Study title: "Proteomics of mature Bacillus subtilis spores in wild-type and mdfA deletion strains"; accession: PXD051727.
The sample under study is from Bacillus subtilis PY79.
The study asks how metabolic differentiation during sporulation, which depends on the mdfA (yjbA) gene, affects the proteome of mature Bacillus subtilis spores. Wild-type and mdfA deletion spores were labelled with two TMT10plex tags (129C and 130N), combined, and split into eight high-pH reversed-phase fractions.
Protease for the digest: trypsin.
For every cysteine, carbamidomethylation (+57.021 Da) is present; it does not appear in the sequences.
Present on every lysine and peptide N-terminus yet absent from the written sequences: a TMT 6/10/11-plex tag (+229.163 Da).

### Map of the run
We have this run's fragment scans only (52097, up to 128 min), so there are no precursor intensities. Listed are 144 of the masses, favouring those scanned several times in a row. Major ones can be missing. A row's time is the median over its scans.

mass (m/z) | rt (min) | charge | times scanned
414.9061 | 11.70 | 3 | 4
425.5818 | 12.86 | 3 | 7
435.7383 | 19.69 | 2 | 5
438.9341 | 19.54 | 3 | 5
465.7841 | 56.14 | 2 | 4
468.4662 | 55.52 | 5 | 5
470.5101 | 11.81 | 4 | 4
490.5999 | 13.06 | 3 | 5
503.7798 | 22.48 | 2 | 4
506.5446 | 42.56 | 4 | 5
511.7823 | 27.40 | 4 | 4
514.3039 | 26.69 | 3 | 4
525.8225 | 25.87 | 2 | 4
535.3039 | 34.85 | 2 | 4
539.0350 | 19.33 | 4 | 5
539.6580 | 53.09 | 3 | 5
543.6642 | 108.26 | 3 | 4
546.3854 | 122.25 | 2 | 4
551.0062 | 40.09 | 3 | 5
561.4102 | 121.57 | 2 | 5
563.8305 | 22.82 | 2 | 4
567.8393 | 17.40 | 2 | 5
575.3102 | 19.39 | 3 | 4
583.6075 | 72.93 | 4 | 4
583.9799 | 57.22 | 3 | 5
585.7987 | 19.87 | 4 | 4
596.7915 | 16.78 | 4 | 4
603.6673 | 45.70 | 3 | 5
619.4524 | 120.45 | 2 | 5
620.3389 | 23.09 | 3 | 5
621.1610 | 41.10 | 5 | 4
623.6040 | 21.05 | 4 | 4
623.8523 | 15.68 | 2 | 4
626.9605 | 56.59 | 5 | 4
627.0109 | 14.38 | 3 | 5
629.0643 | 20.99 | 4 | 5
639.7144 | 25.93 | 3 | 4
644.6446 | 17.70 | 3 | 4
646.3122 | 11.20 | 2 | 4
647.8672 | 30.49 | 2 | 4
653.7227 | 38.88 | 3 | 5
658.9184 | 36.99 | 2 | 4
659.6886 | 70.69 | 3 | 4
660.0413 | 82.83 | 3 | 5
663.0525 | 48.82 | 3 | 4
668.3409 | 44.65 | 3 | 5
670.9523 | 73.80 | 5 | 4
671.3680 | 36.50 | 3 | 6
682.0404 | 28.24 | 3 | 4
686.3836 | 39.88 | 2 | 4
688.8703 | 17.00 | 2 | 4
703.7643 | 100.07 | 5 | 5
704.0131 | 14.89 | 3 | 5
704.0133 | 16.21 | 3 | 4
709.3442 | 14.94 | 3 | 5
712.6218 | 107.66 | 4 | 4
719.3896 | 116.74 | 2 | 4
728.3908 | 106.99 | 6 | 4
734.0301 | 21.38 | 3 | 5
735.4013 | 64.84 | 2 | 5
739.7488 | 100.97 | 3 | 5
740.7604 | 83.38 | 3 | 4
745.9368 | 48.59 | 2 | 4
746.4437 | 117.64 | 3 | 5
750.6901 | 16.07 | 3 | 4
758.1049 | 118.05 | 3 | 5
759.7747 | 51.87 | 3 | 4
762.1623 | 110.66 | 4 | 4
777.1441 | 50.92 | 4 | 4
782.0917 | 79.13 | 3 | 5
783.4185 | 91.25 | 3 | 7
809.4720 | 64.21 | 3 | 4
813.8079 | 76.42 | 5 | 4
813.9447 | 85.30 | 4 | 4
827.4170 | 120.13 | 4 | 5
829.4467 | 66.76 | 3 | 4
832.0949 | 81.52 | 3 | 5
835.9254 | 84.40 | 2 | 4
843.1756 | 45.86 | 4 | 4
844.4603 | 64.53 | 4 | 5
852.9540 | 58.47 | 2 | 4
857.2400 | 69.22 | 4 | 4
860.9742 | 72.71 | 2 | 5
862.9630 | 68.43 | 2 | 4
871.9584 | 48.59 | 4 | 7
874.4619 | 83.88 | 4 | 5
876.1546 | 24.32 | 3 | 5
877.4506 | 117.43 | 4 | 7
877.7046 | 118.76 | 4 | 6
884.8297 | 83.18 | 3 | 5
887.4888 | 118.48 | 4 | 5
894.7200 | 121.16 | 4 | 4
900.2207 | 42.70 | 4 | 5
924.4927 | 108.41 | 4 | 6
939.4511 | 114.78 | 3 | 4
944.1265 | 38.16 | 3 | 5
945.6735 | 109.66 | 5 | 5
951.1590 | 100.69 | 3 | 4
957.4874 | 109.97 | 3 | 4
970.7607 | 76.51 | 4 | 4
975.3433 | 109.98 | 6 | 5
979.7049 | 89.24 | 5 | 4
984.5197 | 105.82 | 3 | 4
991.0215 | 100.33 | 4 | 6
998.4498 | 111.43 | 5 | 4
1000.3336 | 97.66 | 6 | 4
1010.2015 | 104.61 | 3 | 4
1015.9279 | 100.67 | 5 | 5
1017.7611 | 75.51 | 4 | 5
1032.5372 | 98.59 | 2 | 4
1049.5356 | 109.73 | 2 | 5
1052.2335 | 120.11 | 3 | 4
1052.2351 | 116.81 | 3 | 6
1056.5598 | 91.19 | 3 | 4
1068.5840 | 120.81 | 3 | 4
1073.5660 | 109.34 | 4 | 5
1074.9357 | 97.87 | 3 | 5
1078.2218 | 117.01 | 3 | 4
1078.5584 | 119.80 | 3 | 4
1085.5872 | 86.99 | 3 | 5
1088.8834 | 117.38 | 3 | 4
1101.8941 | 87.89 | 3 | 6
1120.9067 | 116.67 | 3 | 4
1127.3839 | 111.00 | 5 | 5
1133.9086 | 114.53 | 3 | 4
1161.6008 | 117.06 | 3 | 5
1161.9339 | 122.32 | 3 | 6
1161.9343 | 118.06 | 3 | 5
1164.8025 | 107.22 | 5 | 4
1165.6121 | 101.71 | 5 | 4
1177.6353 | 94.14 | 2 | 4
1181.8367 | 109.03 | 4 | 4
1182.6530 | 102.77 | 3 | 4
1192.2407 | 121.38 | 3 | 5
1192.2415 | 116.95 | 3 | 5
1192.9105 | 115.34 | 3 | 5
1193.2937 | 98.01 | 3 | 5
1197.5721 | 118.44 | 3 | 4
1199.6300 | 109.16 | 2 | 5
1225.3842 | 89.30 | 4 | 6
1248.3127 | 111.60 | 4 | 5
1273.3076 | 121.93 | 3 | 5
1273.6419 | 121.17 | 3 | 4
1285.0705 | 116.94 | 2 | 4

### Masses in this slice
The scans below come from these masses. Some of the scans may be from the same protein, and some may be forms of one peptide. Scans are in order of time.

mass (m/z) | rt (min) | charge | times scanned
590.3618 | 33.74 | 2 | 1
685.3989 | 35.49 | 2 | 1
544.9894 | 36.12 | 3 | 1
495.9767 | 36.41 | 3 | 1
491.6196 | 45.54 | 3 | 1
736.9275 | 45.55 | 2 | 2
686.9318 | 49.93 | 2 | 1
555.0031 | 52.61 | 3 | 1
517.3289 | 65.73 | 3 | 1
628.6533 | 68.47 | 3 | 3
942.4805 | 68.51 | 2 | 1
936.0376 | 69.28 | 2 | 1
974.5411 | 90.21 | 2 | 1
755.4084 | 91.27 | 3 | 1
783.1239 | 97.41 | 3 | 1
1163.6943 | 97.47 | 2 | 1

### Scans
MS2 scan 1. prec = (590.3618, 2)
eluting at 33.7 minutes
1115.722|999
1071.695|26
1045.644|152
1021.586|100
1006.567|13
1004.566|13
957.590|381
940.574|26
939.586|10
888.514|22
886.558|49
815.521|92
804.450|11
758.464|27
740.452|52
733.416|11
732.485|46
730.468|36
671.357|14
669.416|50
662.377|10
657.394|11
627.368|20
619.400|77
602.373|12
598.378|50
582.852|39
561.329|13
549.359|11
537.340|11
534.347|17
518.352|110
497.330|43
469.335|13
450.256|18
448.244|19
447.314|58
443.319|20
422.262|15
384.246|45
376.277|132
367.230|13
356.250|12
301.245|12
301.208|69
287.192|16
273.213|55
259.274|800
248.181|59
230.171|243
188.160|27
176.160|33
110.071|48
Peaks accounted for: 376.28 (y1+) | 447.31 (y2+) | 518.35 (y3+) | 619.40 (y4+) | 732.49 (y5+) | 301.21 (b1+) | 448.24 (b2+) | 561.33 (b3+) | 662.38 (b4+) | 733.42 (b5+) | 804.45 (b6+) | 602.37 (y4-NH3+) | 815.52 (y6-CH4SO+) | 384.25 (b2-CH4SO+) | 497.33 (b3-CH4SO+) | 598.38 (b4-CH4SO+) | 669.42 (b5-CH4SO+) | 740.45 (b6-CH4SO+) | 273.21 (a1+) | 230.17 (tag ion)
Rank 1: AM[Oxidation]LTAAK
Match confidence: 0.90
Source protein: Putative amidohydrolase YhaA (yhaA, O07598)

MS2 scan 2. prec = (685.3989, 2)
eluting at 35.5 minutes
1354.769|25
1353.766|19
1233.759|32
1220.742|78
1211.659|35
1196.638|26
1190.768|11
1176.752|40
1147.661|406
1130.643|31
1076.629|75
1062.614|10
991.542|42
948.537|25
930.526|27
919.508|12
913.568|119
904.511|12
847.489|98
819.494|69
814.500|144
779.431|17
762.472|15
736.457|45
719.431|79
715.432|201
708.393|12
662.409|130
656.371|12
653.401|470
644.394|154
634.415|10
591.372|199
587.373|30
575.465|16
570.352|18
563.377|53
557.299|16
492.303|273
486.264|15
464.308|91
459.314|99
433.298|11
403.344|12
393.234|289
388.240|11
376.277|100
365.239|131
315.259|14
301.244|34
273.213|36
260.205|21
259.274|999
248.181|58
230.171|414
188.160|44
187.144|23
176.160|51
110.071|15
Peaks accounted for: 376.28 (y1+) | 708.39 (y4+) | 779.43 (y5+) | 393.23 (b1+) | 492.30 (b2+) | 591.37 (b3+) | 662.41 (b4+) | 719.43 (b5+) | 847.49 (b6+) | 459.31 (y2-CH4SO+) | 587.37 (y3-CH4SO+) | 715.43 (y5-CH4SO+) | 814.50 (y6-CH4SO+) | 913.57 (y7-CH4SO+) | 644.39 (b4-H2O+) | 930.53 (b7-CH4SO+) | 365.24 (a1+) | 464.31 (a2+) | 563.38 (a3+) | 634.42 (a4+) | 819.49 (a6+) | 653.40 (parent-CH4SO++) | 230.17 (tag ion)
Rank 1: YVVAGQM[Oxidation]K
Match confidence: 0.99
Source protein: Uncharacterized protein YceH (yceH, O34833)

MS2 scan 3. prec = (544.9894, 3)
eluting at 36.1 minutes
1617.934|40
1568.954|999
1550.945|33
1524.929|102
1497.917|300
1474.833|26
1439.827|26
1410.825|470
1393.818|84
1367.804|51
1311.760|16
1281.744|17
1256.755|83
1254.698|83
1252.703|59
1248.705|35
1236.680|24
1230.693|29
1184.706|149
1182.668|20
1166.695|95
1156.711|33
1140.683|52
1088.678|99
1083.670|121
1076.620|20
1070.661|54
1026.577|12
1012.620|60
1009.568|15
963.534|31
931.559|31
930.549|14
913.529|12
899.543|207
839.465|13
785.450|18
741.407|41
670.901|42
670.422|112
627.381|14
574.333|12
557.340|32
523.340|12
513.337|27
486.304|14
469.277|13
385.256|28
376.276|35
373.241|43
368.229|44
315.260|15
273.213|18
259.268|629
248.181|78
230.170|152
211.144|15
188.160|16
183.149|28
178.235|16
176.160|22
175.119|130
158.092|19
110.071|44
Peaks accounted for: 175.12 (y1+) | 385.26 (y3+) | 486.30 (y4+) | 557.34 (y5+) | 670.42 (y6+) | 785.45 (y7+) | 1256.76 (y9+) | 963.53 (b4+) | 1076.62 (b5+) | 574.33 (b6++) | 1248.71 (b7+) | 158.09 (y1-NH3+) | 368.23 (y3-NH3+) | 469.28 (y4-NH3+) | 1012.62 (b5-CH4SO+) | 1184.71 (b7-CH4SO+) | 1230.69 (b7-H2O+) | 230.17 (tag ion)
Rank 1: M[Oxidation]NKDIATPIR
Match confidence: 0.90
Source protein: Ribosomal RNA small subunit methyltransferase A (rsmA, P37468)

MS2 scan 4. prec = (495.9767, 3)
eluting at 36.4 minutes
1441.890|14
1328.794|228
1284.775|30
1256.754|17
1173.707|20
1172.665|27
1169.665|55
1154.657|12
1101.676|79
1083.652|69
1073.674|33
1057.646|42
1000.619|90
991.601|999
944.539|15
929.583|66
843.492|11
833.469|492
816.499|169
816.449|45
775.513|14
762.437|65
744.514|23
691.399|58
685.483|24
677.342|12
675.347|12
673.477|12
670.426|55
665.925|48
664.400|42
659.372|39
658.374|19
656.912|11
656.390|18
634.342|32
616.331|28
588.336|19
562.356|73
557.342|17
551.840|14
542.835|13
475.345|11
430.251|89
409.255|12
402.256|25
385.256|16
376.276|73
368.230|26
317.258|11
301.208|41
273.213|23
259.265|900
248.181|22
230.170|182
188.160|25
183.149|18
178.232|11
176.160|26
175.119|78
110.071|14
Against scan 3, the neutral mass is about 147.04 Da lighter. Recurring here: scan 3's y1+, y3+, y5+ and y6+. Shifted by that mass: scan 3's b4+ to 816.50 (b3+ here), b5+ to 929.58 (b4+ here), b7+ to 1101.68 (b6+ here).
Peaks accounted for: 175.12 (y1+) | 385.26 (y3+) | 557.34 (y5+) | 670.43 (y6+) | 816.50 (b3+) | 929.58 (b4+) | 1000.62 (b5+) | 1101.68 (b6+) | 368.23 (y3-NH3+) | 1083.65 (b6-H2O+) | 673.48 (a2+) | 1073.67 (a6+) | 230.17 (tag ion)
Rank 1: NKDIATPIR
Match confidence: 0.90
Source protein: Ribosomal RNA small subunit methyltransferase A (rsmA, P37468)

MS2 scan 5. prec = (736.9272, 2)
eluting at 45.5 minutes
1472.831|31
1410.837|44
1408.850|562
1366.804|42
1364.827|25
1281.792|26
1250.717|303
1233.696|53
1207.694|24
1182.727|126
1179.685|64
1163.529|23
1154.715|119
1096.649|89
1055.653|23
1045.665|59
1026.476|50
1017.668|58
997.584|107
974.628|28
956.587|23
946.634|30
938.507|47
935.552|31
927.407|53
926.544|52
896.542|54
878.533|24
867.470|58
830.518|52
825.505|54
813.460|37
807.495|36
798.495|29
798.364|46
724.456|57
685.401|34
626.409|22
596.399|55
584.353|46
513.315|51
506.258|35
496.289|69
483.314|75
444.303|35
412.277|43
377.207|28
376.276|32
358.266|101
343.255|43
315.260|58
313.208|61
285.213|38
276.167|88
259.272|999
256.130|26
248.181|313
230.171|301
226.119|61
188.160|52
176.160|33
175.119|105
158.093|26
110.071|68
Peaks accounted for: 175.12 (y1+) | 513.32 (y4+) | 584.35 (y5+) | 685.40 (y6+) | 813.46 (y7+) | 926.54 (y8+) | 997.58 (y9+) | 1096.65 (y10+) | 377.21 (b1+) | 158.09 (y1-NH3+) | 496.29 (y4-NH3+) | 412.28 (b2-CH4SO+) | 483.31 (b3-CH4SO+) | 596.40 (b4-CH4SO+) | 724.46 (b5-CH4SO+) | 825.51 (b6-CH4SO+) | 896.54 (b7-CH4SO+) | 230.17 (tag ion)
Rank 1: M[Oxidation]VALQTAPQIR
Match confidence: 0.90
Source protein: Uncharacterized protein YceH (yceH, O34833)

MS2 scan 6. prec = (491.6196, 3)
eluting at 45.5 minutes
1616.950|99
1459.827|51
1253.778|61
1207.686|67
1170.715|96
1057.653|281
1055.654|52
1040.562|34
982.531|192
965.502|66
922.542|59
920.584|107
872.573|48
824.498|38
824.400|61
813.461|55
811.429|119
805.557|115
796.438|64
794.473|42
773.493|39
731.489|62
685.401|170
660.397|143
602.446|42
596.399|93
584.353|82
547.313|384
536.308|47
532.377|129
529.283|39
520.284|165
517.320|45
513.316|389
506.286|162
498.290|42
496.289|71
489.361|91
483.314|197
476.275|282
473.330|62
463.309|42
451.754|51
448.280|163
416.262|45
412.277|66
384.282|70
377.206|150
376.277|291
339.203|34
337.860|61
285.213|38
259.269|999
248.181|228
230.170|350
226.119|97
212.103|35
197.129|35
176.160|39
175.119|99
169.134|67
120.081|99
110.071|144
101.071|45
Same neutral mass as scan 5, in a different charge state and at about the same time. Recurring here: that scan's b1+, y1+, y4+, y5+, y6+ and y7+.
Peaks accounted for: 175.12 (y1+) | 416.26 (y3+) | 513.32 (y4+) | 584.35 (y5+) | 685.40 (y6+) | 813.46 (y7+) | 377.21 (b1+) | 476.28 (b2+) | 547.31 (b3+) | 660.40 (b4+) | 496.29 (y4-NH3+) | 796.44 (y7-NH3+) | 412.28 (b2-CH4SO+) | 483.31 (b3-CH4SO+) | 596.40 (b4-CH4SO+) | 1040.56 (b8-NH3+) | 448.28 (a2+) | 339.20 (internal PQI) | 101.07 (immonium Q) | 230.17 (tag ion)
Rank 1: M[Oxidation]VALQTAPQIR
Match confidence: 0.99
Source protein: Uncharacterized protein YceH (yceH, O34833)

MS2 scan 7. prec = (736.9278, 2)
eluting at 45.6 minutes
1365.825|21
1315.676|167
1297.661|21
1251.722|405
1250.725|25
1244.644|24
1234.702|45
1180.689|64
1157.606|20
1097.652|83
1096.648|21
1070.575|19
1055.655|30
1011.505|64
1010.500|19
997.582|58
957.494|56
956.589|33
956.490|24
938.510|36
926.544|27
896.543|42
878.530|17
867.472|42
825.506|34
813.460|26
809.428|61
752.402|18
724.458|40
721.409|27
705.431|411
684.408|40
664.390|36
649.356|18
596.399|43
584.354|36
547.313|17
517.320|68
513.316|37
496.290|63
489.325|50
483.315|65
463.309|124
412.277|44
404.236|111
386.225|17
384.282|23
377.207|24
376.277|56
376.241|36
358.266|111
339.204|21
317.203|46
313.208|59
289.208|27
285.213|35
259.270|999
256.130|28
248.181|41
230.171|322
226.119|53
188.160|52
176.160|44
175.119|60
The same precursor as scan 5 and at about the same time. The peaks in common include that scan's b1+, y1+, y4+, y5+, y7+, y8+, y9+ and y10+.
Peaks accounted for: 175.12 (y1+) | 513.32 (y4+) | 584.35 (y5+) | 813.46 (y7+) | 926.54 (y8+) | 997.58 (y9+) | 1096.65 (y10+) | 377.21 (b1+) | 547.31 (b3+) | 496.29 (y4-NH3+) | 412.28 (b2-CH4SO+) | 483.32 (b3-CH4SO+) | 596.40 (b4-CH4SO+) | 724.46 (b5-CH4SO+) | 825.51 (b6-CH4SO+) | 896.54 (b7-CH4SO+) | 230.17 (tag ion)
Rank 1: M[Oxidation]VALQTAPQIR
Match confidence: 0.90
Source protein: Uncharacterized protein YceH (yceH, O34833)

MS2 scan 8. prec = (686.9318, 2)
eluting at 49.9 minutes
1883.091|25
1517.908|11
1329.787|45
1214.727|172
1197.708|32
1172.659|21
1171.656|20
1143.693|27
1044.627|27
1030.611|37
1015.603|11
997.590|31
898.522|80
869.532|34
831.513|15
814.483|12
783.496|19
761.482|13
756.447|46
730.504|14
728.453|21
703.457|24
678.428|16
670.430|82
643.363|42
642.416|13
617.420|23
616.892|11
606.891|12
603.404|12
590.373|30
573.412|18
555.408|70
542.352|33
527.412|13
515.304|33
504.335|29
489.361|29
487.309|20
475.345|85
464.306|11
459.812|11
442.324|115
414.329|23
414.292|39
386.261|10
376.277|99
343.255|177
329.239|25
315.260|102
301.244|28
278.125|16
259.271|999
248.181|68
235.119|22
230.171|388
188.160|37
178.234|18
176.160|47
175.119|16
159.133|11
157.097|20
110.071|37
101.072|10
Peaks accounted for: 376.28 (y1+) | 475.35 (y2+) | 590.37 (y3+) | 703.46 (y4+) | 831.51 (y5+) | 1030.61 (y7+) | 343.26 (b1+) | 414.29 (b2+) | 542.35 (b3+) | 783.50 (b5+) | 898.52 (b6+) | 997.59 (b7+) | 814.48 (y5-NH3+) | 315.26 (a1+) | 101.07 (immonium Q) | 230.17 (tag ion)
Rank 1: LAQQIDVK
Match confidence: 0.95
Source protein: Uncharacterized protein YceH (yceH, O34833)

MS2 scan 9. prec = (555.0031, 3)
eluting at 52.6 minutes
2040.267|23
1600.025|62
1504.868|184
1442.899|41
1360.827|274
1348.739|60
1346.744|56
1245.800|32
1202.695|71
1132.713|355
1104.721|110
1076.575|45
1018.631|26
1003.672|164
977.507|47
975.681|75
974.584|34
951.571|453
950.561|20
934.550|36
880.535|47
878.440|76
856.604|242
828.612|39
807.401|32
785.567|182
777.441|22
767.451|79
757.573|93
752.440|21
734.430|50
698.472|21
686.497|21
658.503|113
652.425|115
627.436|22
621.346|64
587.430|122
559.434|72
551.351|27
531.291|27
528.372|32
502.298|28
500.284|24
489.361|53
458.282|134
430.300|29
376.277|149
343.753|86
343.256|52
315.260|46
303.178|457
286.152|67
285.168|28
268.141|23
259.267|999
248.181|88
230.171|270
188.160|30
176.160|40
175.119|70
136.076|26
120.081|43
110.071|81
Peaks accounted for: 175.12 (y1+) | 303.18 (y2+) | 531.29 (y4+) | 807.40 (y6+) | 878.44 (y7+) | 977.51 (y8+) | 1076.58 (y9+) | 587.43 (b1+) | 686.50 (b2+) | 343.75 (b2++) | 785.57 (b3+) | 856.60 (b4+) | 1003.67 (b5+) | 1132.71 (b6+) | 1245.80 (b7+) | 1360.83 (b8+) | 285.17 (y2-H2O+) | 286.15 (y2-NH3+) | 559.43 (a1+) | 658.50 (a2+) | 757.57 (a3+) | 828.61 (a4+) | 975.68 (a5+) | 1104.72 (a6+) | 120.08 (immonium F) | 230.17 (tag ion)
Rank 1: KVVAFEIDQR
Match confidence: 0.99
Source protein: Ribosomal RNA small subunit methyltransferase A (rsmA, P37468)

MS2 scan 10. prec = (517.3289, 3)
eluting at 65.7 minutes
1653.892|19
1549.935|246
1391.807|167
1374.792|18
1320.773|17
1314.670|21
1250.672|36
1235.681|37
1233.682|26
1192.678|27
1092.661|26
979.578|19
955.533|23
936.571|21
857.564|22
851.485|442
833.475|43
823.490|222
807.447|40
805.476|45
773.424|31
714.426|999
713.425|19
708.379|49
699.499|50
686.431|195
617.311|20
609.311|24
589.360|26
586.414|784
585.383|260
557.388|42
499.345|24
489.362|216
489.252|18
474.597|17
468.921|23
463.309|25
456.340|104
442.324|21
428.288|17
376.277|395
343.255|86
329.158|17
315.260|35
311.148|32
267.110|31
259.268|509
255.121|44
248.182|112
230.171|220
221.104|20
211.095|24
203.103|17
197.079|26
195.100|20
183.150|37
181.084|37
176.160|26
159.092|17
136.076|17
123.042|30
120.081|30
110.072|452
Peaks accounted for: 376.28 (y1+) | 489.36 (y2+) | 586.41 (y3+) | 699.50 (y4+) | 343.26 (b1+) | 456.34 (b2+) | 585.38 (b3+) | 714.43 (b4+) | 851.49 (b5+) | 833.48 (b5-H2O+) | 315.26 (a1+) | 557.39 (a3+) | 686.43 (a4+) | 823.49 (a5+) | 267.11 (internal EH) | 110.07 (immonium H) | 230.17 (tag ion)
Rank 1: LLEEHLPLK
Match confidence: 0.99
Source protein: Ribosomal RNA small subunit methyltransferase A (rsmA, P37468)

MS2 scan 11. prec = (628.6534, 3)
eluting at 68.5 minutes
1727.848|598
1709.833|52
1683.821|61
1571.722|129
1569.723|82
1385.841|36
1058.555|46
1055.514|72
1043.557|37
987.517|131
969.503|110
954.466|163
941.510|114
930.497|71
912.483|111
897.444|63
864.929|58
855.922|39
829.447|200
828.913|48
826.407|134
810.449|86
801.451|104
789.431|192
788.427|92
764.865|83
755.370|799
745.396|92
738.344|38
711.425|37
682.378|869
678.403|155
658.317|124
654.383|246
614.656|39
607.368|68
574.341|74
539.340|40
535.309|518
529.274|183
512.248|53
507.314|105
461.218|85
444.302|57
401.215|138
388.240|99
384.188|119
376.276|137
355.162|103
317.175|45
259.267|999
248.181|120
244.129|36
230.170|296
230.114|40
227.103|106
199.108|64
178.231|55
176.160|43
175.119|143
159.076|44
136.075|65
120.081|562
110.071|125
Peaks accounted for: 175.12 (y1+) | 401.22 (y3+) | 529.27 (y4+) | 658.32 (y5+) | 755.37 (y6+) | 826.41 (y7+) | 897.44 (y8+) | 954.47 (y9+) | 1055.51 (y10+) | 388.24 (b2+) | 535.31 (b3+) | 682.38 (b4+) | 829.45 (b5+) | 930.50 (b6+) | 987.52 (b7+) | 1058.56 (b8+) | 1709.83 (b14+) | 384.19 (y3-NH3+) | 512.25 (y4-NH3+) | 738.34 (y6-NH3+) | 912.48 (b6-H2O+) | 969.50 (b7-H2O+) | 507.31 (a3+) | 654.38 (a4+) | 801.45 (a5+) | 159.08 (internal TG) | 199.11 (internal PE-CO) | 227.10 (internal PE) | 230.11 (internal TGA) | 355.16 (internal PEQ) | 120.08 (immonium F) | 230.17 (tag ion)
Rank 1: GTFFFTGAAPEQPER
Match confidence: 0.99
Source protein: Putative amidohydrolase YhaA (yhaA, O07598)

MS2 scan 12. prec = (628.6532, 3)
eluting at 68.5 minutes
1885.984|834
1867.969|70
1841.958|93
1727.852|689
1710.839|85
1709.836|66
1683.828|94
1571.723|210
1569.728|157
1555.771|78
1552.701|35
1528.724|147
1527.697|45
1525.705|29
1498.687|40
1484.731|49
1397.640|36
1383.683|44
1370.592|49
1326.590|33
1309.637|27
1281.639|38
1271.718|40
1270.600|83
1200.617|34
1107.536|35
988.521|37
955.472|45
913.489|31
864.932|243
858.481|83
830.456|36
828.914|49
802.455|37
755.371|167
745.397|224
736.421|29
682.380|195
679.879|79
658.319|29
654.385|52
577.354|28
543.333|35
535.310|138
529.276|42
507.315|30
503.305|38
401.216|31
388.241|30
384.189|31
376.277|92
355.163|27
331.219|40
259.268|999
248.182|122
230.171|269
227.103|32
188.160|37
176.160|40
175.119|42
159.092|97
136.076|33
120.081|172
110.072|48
The same precursor as scan 11 and at about the same time. The peaks in common include scan 11's b3+, b4+, b14+, y1+, y3+, y4+, y5+ and y6+.
Peaks accounted for: 175.12 (y1+) | 401.22 (y3+) | 529.28 (y4+) | 658.32 (y5+) | 755.37 (y6+) | 388.24 (b2+) | 535.31 (b3+) | 682.38 (b4+) | 1709.84 (b14+) | 384.19 (y3-NH3+) | 507.32 (a3+) | 654.39 (a4+) | 120.08 (immonium F) | 230.17 (tag ion) | 1710.84 (b14+ iso1)
Rank 1: GTFFFTGAAPEQPER
Match confidence: 0.90
Source protein: Putative amidohydrolase YhaA (yhaA, O07598)

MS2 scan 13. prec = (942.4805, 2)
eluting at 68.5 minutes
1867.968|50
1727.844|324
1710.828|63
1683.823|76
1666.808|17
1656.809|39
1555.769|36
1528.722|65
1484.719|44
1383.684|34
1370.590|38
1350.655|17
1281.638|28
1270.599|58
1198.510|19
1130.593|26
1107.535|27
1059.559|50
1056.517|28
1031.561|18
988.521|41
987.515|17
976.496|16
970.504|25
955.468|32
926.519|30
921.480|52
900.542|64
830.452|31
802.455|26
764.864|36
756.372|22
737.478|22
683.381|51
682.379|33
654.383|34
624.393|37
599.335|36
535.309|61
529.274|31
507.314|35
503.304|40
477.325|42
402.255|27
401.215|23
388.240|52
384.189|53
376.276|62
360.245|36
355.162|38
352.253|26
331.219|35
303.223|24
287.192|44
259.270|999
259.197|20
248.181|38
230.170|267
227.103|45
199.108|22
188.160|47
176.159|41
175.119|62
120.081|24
Same neutral mass as scan 11, at another charge and at about the same time. Shared peaks include scan 11's b2+, b3+, b4+, b7+, y1+, y3+ and y4+.
Peaks accounted for: 175.12 (y1+) | 401.22 (y3+) | 529.27 (y4+) | 287.19 (b1+) | 388.24 (b2+) | 535.31 (b3+) | 682.38 (b4+) | 987.52 (b7+) | 384.19 (y3-NH3+) | 259.20 (a1+) | 360.25 (a2+) | 507.31 (a3+) | 654.38 (a4+) | 120.08 (immonium F) | 230.17 (tag ion)
Rank 1: GTFFFTGAAPEQPER
Match confidence: 0.90
Source protein: Putative amidohydrolase YhaA (yhaA, O07598)

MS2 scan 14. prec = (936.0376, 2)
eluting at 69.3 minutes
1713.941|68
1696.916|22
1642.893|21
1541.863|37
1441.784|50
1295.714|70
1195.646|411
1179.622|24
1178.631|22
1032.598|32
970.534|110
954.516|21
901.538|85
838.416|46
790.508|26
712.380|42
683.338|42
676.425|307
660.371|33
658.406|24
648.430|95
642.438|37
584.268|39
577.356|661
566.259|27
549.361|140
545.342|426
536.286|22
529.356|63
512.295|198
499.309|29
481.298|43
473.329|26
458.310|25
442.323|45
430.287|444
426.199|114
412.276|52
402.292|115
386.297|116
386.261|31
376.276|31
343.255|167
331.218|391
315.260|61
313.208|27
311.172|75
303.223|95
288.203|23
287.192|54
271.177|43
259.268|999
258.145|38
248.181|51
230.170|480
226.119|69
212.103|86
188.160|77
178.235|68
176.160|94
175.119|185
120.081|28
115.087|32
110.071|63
Peaks accounted for: 175.12 (y1+) | 288.20 (y2+) | 458.31 (y4+) | 545.34 (y5+) | 660.37 (y6+) | 970.53 (y9+) | 1195.65 (y11+) | 1441.78 (y13+) | 331.22 (b1+) | 430.29 (b2+) | 577.36 (b3+) | 676.43 (b4+) | 901.54 (b6+) | 271.18 (y2-NH3+) | 412.28 (b2-H2O+) | 303.22 (a1+) | 402.29 (a2+) | 549.36 (a3+) | 648.43 (a4+) | 212.10 (internal PN) | 226.12 (internal PQ) | 258.15 (internal SAV) | 311.17 (internal PNV) | 426.20 (internal PNVD) | 536.29 (internal PQPNV) | 584.27 (internal PNVDSA) | 120.08 (immonium F) | 230.17 (tag ion)
Rank 1: TVFVPQPNVDSAVIR
Match confidence: 0.99
Source protein: Ribosomal RNA small subunit methyltransferase A (rsmA, P37468)

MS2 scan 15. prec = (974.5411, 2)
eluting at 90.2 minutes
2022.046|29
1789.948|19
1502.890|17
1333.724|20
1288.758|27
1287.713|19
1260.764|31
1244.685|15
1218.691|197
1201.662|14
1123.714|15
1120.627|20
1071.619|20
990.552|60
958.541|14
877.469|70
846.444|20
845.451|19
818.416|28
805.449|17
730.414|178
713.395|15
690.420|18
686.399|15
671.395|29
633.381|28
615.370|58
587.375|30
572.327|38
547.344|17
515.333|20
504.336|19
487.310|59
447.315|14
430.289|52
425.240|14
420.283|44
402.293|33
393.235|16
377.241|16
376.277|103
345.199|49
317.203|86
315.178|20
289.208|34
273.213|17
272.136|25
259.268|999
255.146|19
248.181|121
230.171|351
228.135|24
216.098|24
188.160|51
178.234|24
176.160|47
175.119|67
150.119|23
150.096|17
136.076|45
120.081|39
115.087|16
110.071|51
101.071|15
Peaks accounted for: 175.12 (y1+) | 515.33 (y4+) | 845.45 (y7+) | 958.54 (y8+) | 1071.62 (y9+) | 1218.69 (y10+) | 1333.72 (y11+) | 317.20 (b1+) | 430.29 (b2+) | 487.31 (b3+) | 615.37 (b4+) | 877.47 (b6+) | 990.55 (b7+) | 272.14 (y2-NH3+) | 713.40 (y6-NH3+) | 1201.66 (y10-NH3+) | 289.21 (a1+) | 402.29 (a2+) | 587.38 (a4+) | 101.07 (immonium Q) | 120.08 (immonium F) | 230.17 (tag ion)
Rank 1: SLGQN[Deamidated]FLIDTNILNR
Match confidence: 0.99
Source protein: Ribosomal RNA small subunit methyltransferase A (rsmA, P37468)

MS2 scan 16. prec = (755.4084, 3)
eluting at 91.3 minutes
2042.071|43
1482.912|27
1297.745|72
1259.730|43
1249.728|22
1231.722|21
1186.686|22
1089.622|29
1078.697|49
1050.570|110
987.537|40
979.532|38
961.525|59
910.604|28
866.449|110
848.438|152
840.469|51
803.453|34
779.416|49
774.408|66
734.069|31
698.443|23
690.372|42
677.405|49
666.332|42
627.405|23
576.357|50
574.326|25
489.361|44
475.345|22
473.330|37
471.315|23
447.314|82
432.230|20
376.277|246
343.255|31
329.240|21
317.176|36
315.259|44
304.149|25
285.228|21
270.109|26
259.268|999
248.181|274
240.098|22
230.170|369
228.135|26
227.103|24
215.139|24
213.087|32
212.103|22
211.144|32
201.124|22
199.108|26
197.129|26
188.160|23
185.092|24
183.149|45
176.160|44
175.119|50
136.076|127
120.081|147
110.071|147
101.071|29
Peaks accounted for: 376.28 (y1+) | 447.31 (y2+) | 576.36 (y3+) | 677.41 (y4+) | 840.47 (y5+) | 987.54 (y6+) | 666.33 (b4+) | 779.42 (b5+) | 866.45 (b6+) | 979.53 (b7+) | 1050.57 (b8+) | 848.44 (b6-H2O+) | 961.53 (b7-H2O+) | 101.07 (immonium Q) | 120.08 (immonium F) | 136.08 (immonium Y) | 230.17 (tag ion)
Rank 1: EYGSLSIAVQFYTEAK
Match confidence: 0.90
Source protein: Ribosomal RNA small subunit methyltransferase A (rsmA, P37468)

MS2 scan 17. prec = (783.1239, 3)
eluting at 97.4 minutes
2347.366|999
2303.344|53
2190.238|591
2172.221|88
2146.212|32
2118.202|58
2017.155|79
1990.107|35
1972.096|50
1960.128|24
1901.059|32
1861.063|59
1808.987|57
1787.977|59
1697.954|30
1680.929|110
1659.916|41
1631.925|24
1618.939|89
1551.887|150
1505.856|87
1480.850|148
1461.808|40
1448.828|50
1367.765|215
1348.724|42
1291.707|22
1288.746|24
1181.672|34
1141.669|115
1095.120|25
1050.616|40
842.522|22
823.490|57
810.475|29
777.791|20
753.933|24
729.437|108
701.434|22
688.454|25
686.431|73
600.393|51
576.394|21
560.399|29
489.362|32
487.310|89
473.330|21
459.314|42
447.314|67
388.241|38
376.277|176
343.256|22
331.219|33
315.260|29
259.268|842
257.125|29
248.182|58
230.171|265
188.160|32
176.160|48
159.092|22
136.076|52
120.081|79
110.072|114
Peaks accounted for: 376.28 (y1+) | 447.31 (y2+) | 560.40 (y3+) | 688.45 (y4+) | 1181.67 (y9+) | 1448.83 (y12+) | 1505.86 (y13+) | 1618.94 (y14+) | 1861.06 (y16+) | 1960.13 (y17+) | 2017.16 (y18+) | 331.22 (b1+) | 388.24 (b2+) | 487.31 (b3+) | 600.39 (b4+) | 729.44 (b5+) | 842.52 (b6+) | 1659.92 (b15+) | 1787.98 (b16+) | 1901.06 (b17+) | 1972.10 (b18+) | 459.31 (a3+) | 1631.93 (a15+) | 2347.37 (parent+) | 230.17 (tag ion)
Rank 1: TGVIEIGPGIGALTEQLAK and a sodium ion in place of a proton (+21.982 Da), position not fixed by the fragments
Match confidence: 0.90
Source protein: Ribosomal RNA small subunit methyltransferase A (rsmA, P37468)

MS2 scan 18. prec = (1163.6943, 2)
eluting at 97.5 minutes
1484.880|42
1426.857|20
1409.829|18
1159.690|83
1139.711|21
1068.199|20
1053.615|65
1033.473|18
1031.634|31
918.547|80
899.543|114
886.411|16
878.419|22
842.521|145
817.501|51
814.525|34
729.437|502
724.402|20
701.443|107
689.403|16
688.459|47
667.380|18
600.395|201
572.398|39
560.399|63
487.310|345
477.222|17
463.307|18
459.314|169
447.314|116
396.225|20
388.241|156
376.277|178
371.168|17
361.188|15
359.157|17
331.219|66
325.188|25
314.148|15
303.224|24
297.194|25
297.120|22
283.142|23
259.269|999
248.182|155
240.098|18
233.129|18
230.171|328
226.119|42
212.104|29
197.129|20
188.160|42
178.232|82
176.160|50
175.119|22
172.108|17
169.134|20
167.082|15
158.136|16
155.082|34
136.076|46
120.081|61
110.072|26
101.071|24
Peaks accounted for: 376.28 (y1+) | 447.31 (y2+) | 560.40 (y3+) | 688.46 (y4+) | 817.50 (y5+) | 918.55 (y6+) | 1031.63 (y7+) | 1159.69 (y9+) | 1426.86 (y12+) | 331.22 (b1+) | 388.24 (b2+) | 487.31 (b3+) | 600.40 (b4+) | 729.44 (b5+) | 842.52 (b6+) | 899.54 (b7+) | 1053.62 (b9+) | 1409.83 (y12-NH3+) | 303.22 (a1+) | 459.31 (a3+) | 572.40 (a4+) | 701.44 (a5+) | 814.53 (a6+) | 155.08 (internal GP) | 212.10 (internal GPG) | 325.19 (internal IGPG) | 359.16 (internal TEQ) | 396.23 (internal PGIGA) | 101.07 (immonium Q) | 230.17 (tag ion)
Rank 1: TGVIEIGPGIGALTEQLAK with an M+1 precursor
Match confidence: 0.99
Source protein: Ribosomal RNA small subunit methyltransferase A (rsmA, P37468)

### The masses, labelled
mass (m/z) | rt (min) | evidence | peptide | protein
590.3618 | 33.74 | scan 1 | AM[Oxidation]LTAAK | yhaA
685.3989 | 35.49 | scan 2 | YVVAGQM[Oxidation]K | yceH
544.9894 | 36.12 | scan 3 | M[Oxidation]NKDIATPIR | rsmA
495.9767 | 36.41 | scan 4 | NKDIATPIR | rsmA
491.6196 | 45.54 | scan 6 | M[Oxidation]VALQTAPQIR | yceH
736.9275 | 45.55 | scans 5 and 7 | M[Oxidation]VALQTAPQIR | yceH
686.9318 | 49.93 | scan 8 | LAQQIDVK | yceH
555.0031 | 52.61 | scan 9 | KVVAFEIDQR | rsmA
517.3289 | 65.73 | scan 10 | LLEEHLPLK | rsmA
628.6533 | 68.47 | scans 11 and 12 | GTFFFTGAAPEQPER | yhaA
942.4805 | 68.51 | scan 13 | GTFFFTGAAPEQPER | yhaA
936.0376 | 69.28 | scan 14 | TVFVPQPNVDSAVIR | rsmA
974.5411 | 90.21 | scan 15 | SLGQN[Deamidated]FLIDTNILNR | rsmA
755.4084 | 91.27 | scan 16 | EYGSLSIAVQFYTEAK | rsmA
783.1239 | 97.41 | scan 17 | TGVIEIGPGIGALTEQLAK plus a sodium ion in place of a proton (+21.982 Da), site not determined | rsmA
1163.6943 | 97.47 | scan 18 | TGVIEIGPGIGALTEQLAK with an M+1 precursor | rsmA

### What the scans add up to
- Scans 1, 11, 12 and 13: 2 peptides of Putative amidohydrolase YhaA (yhaA, O07598). These scans cover residues 349-363 and 378-384 of its 396 residues.
- Scans 2, 5, 6, 7 and 8: 3 peptides of Uncharacterized protein YceH (yceH, O34833). These scans cover residues 38-45, 169-176 and 224-234 of its 363 residues.
- Scans 3, 4, 9, 10, 14, 15, 16, 17 and 18: 8 peptides of Ribosomal RNA small subunit methyltransferase A (rsmA, P37468). These scans cover residues 1-10, 25-39, 50-68, 72-81, 140-148, 170-185 and 193-207 of its 292 residues.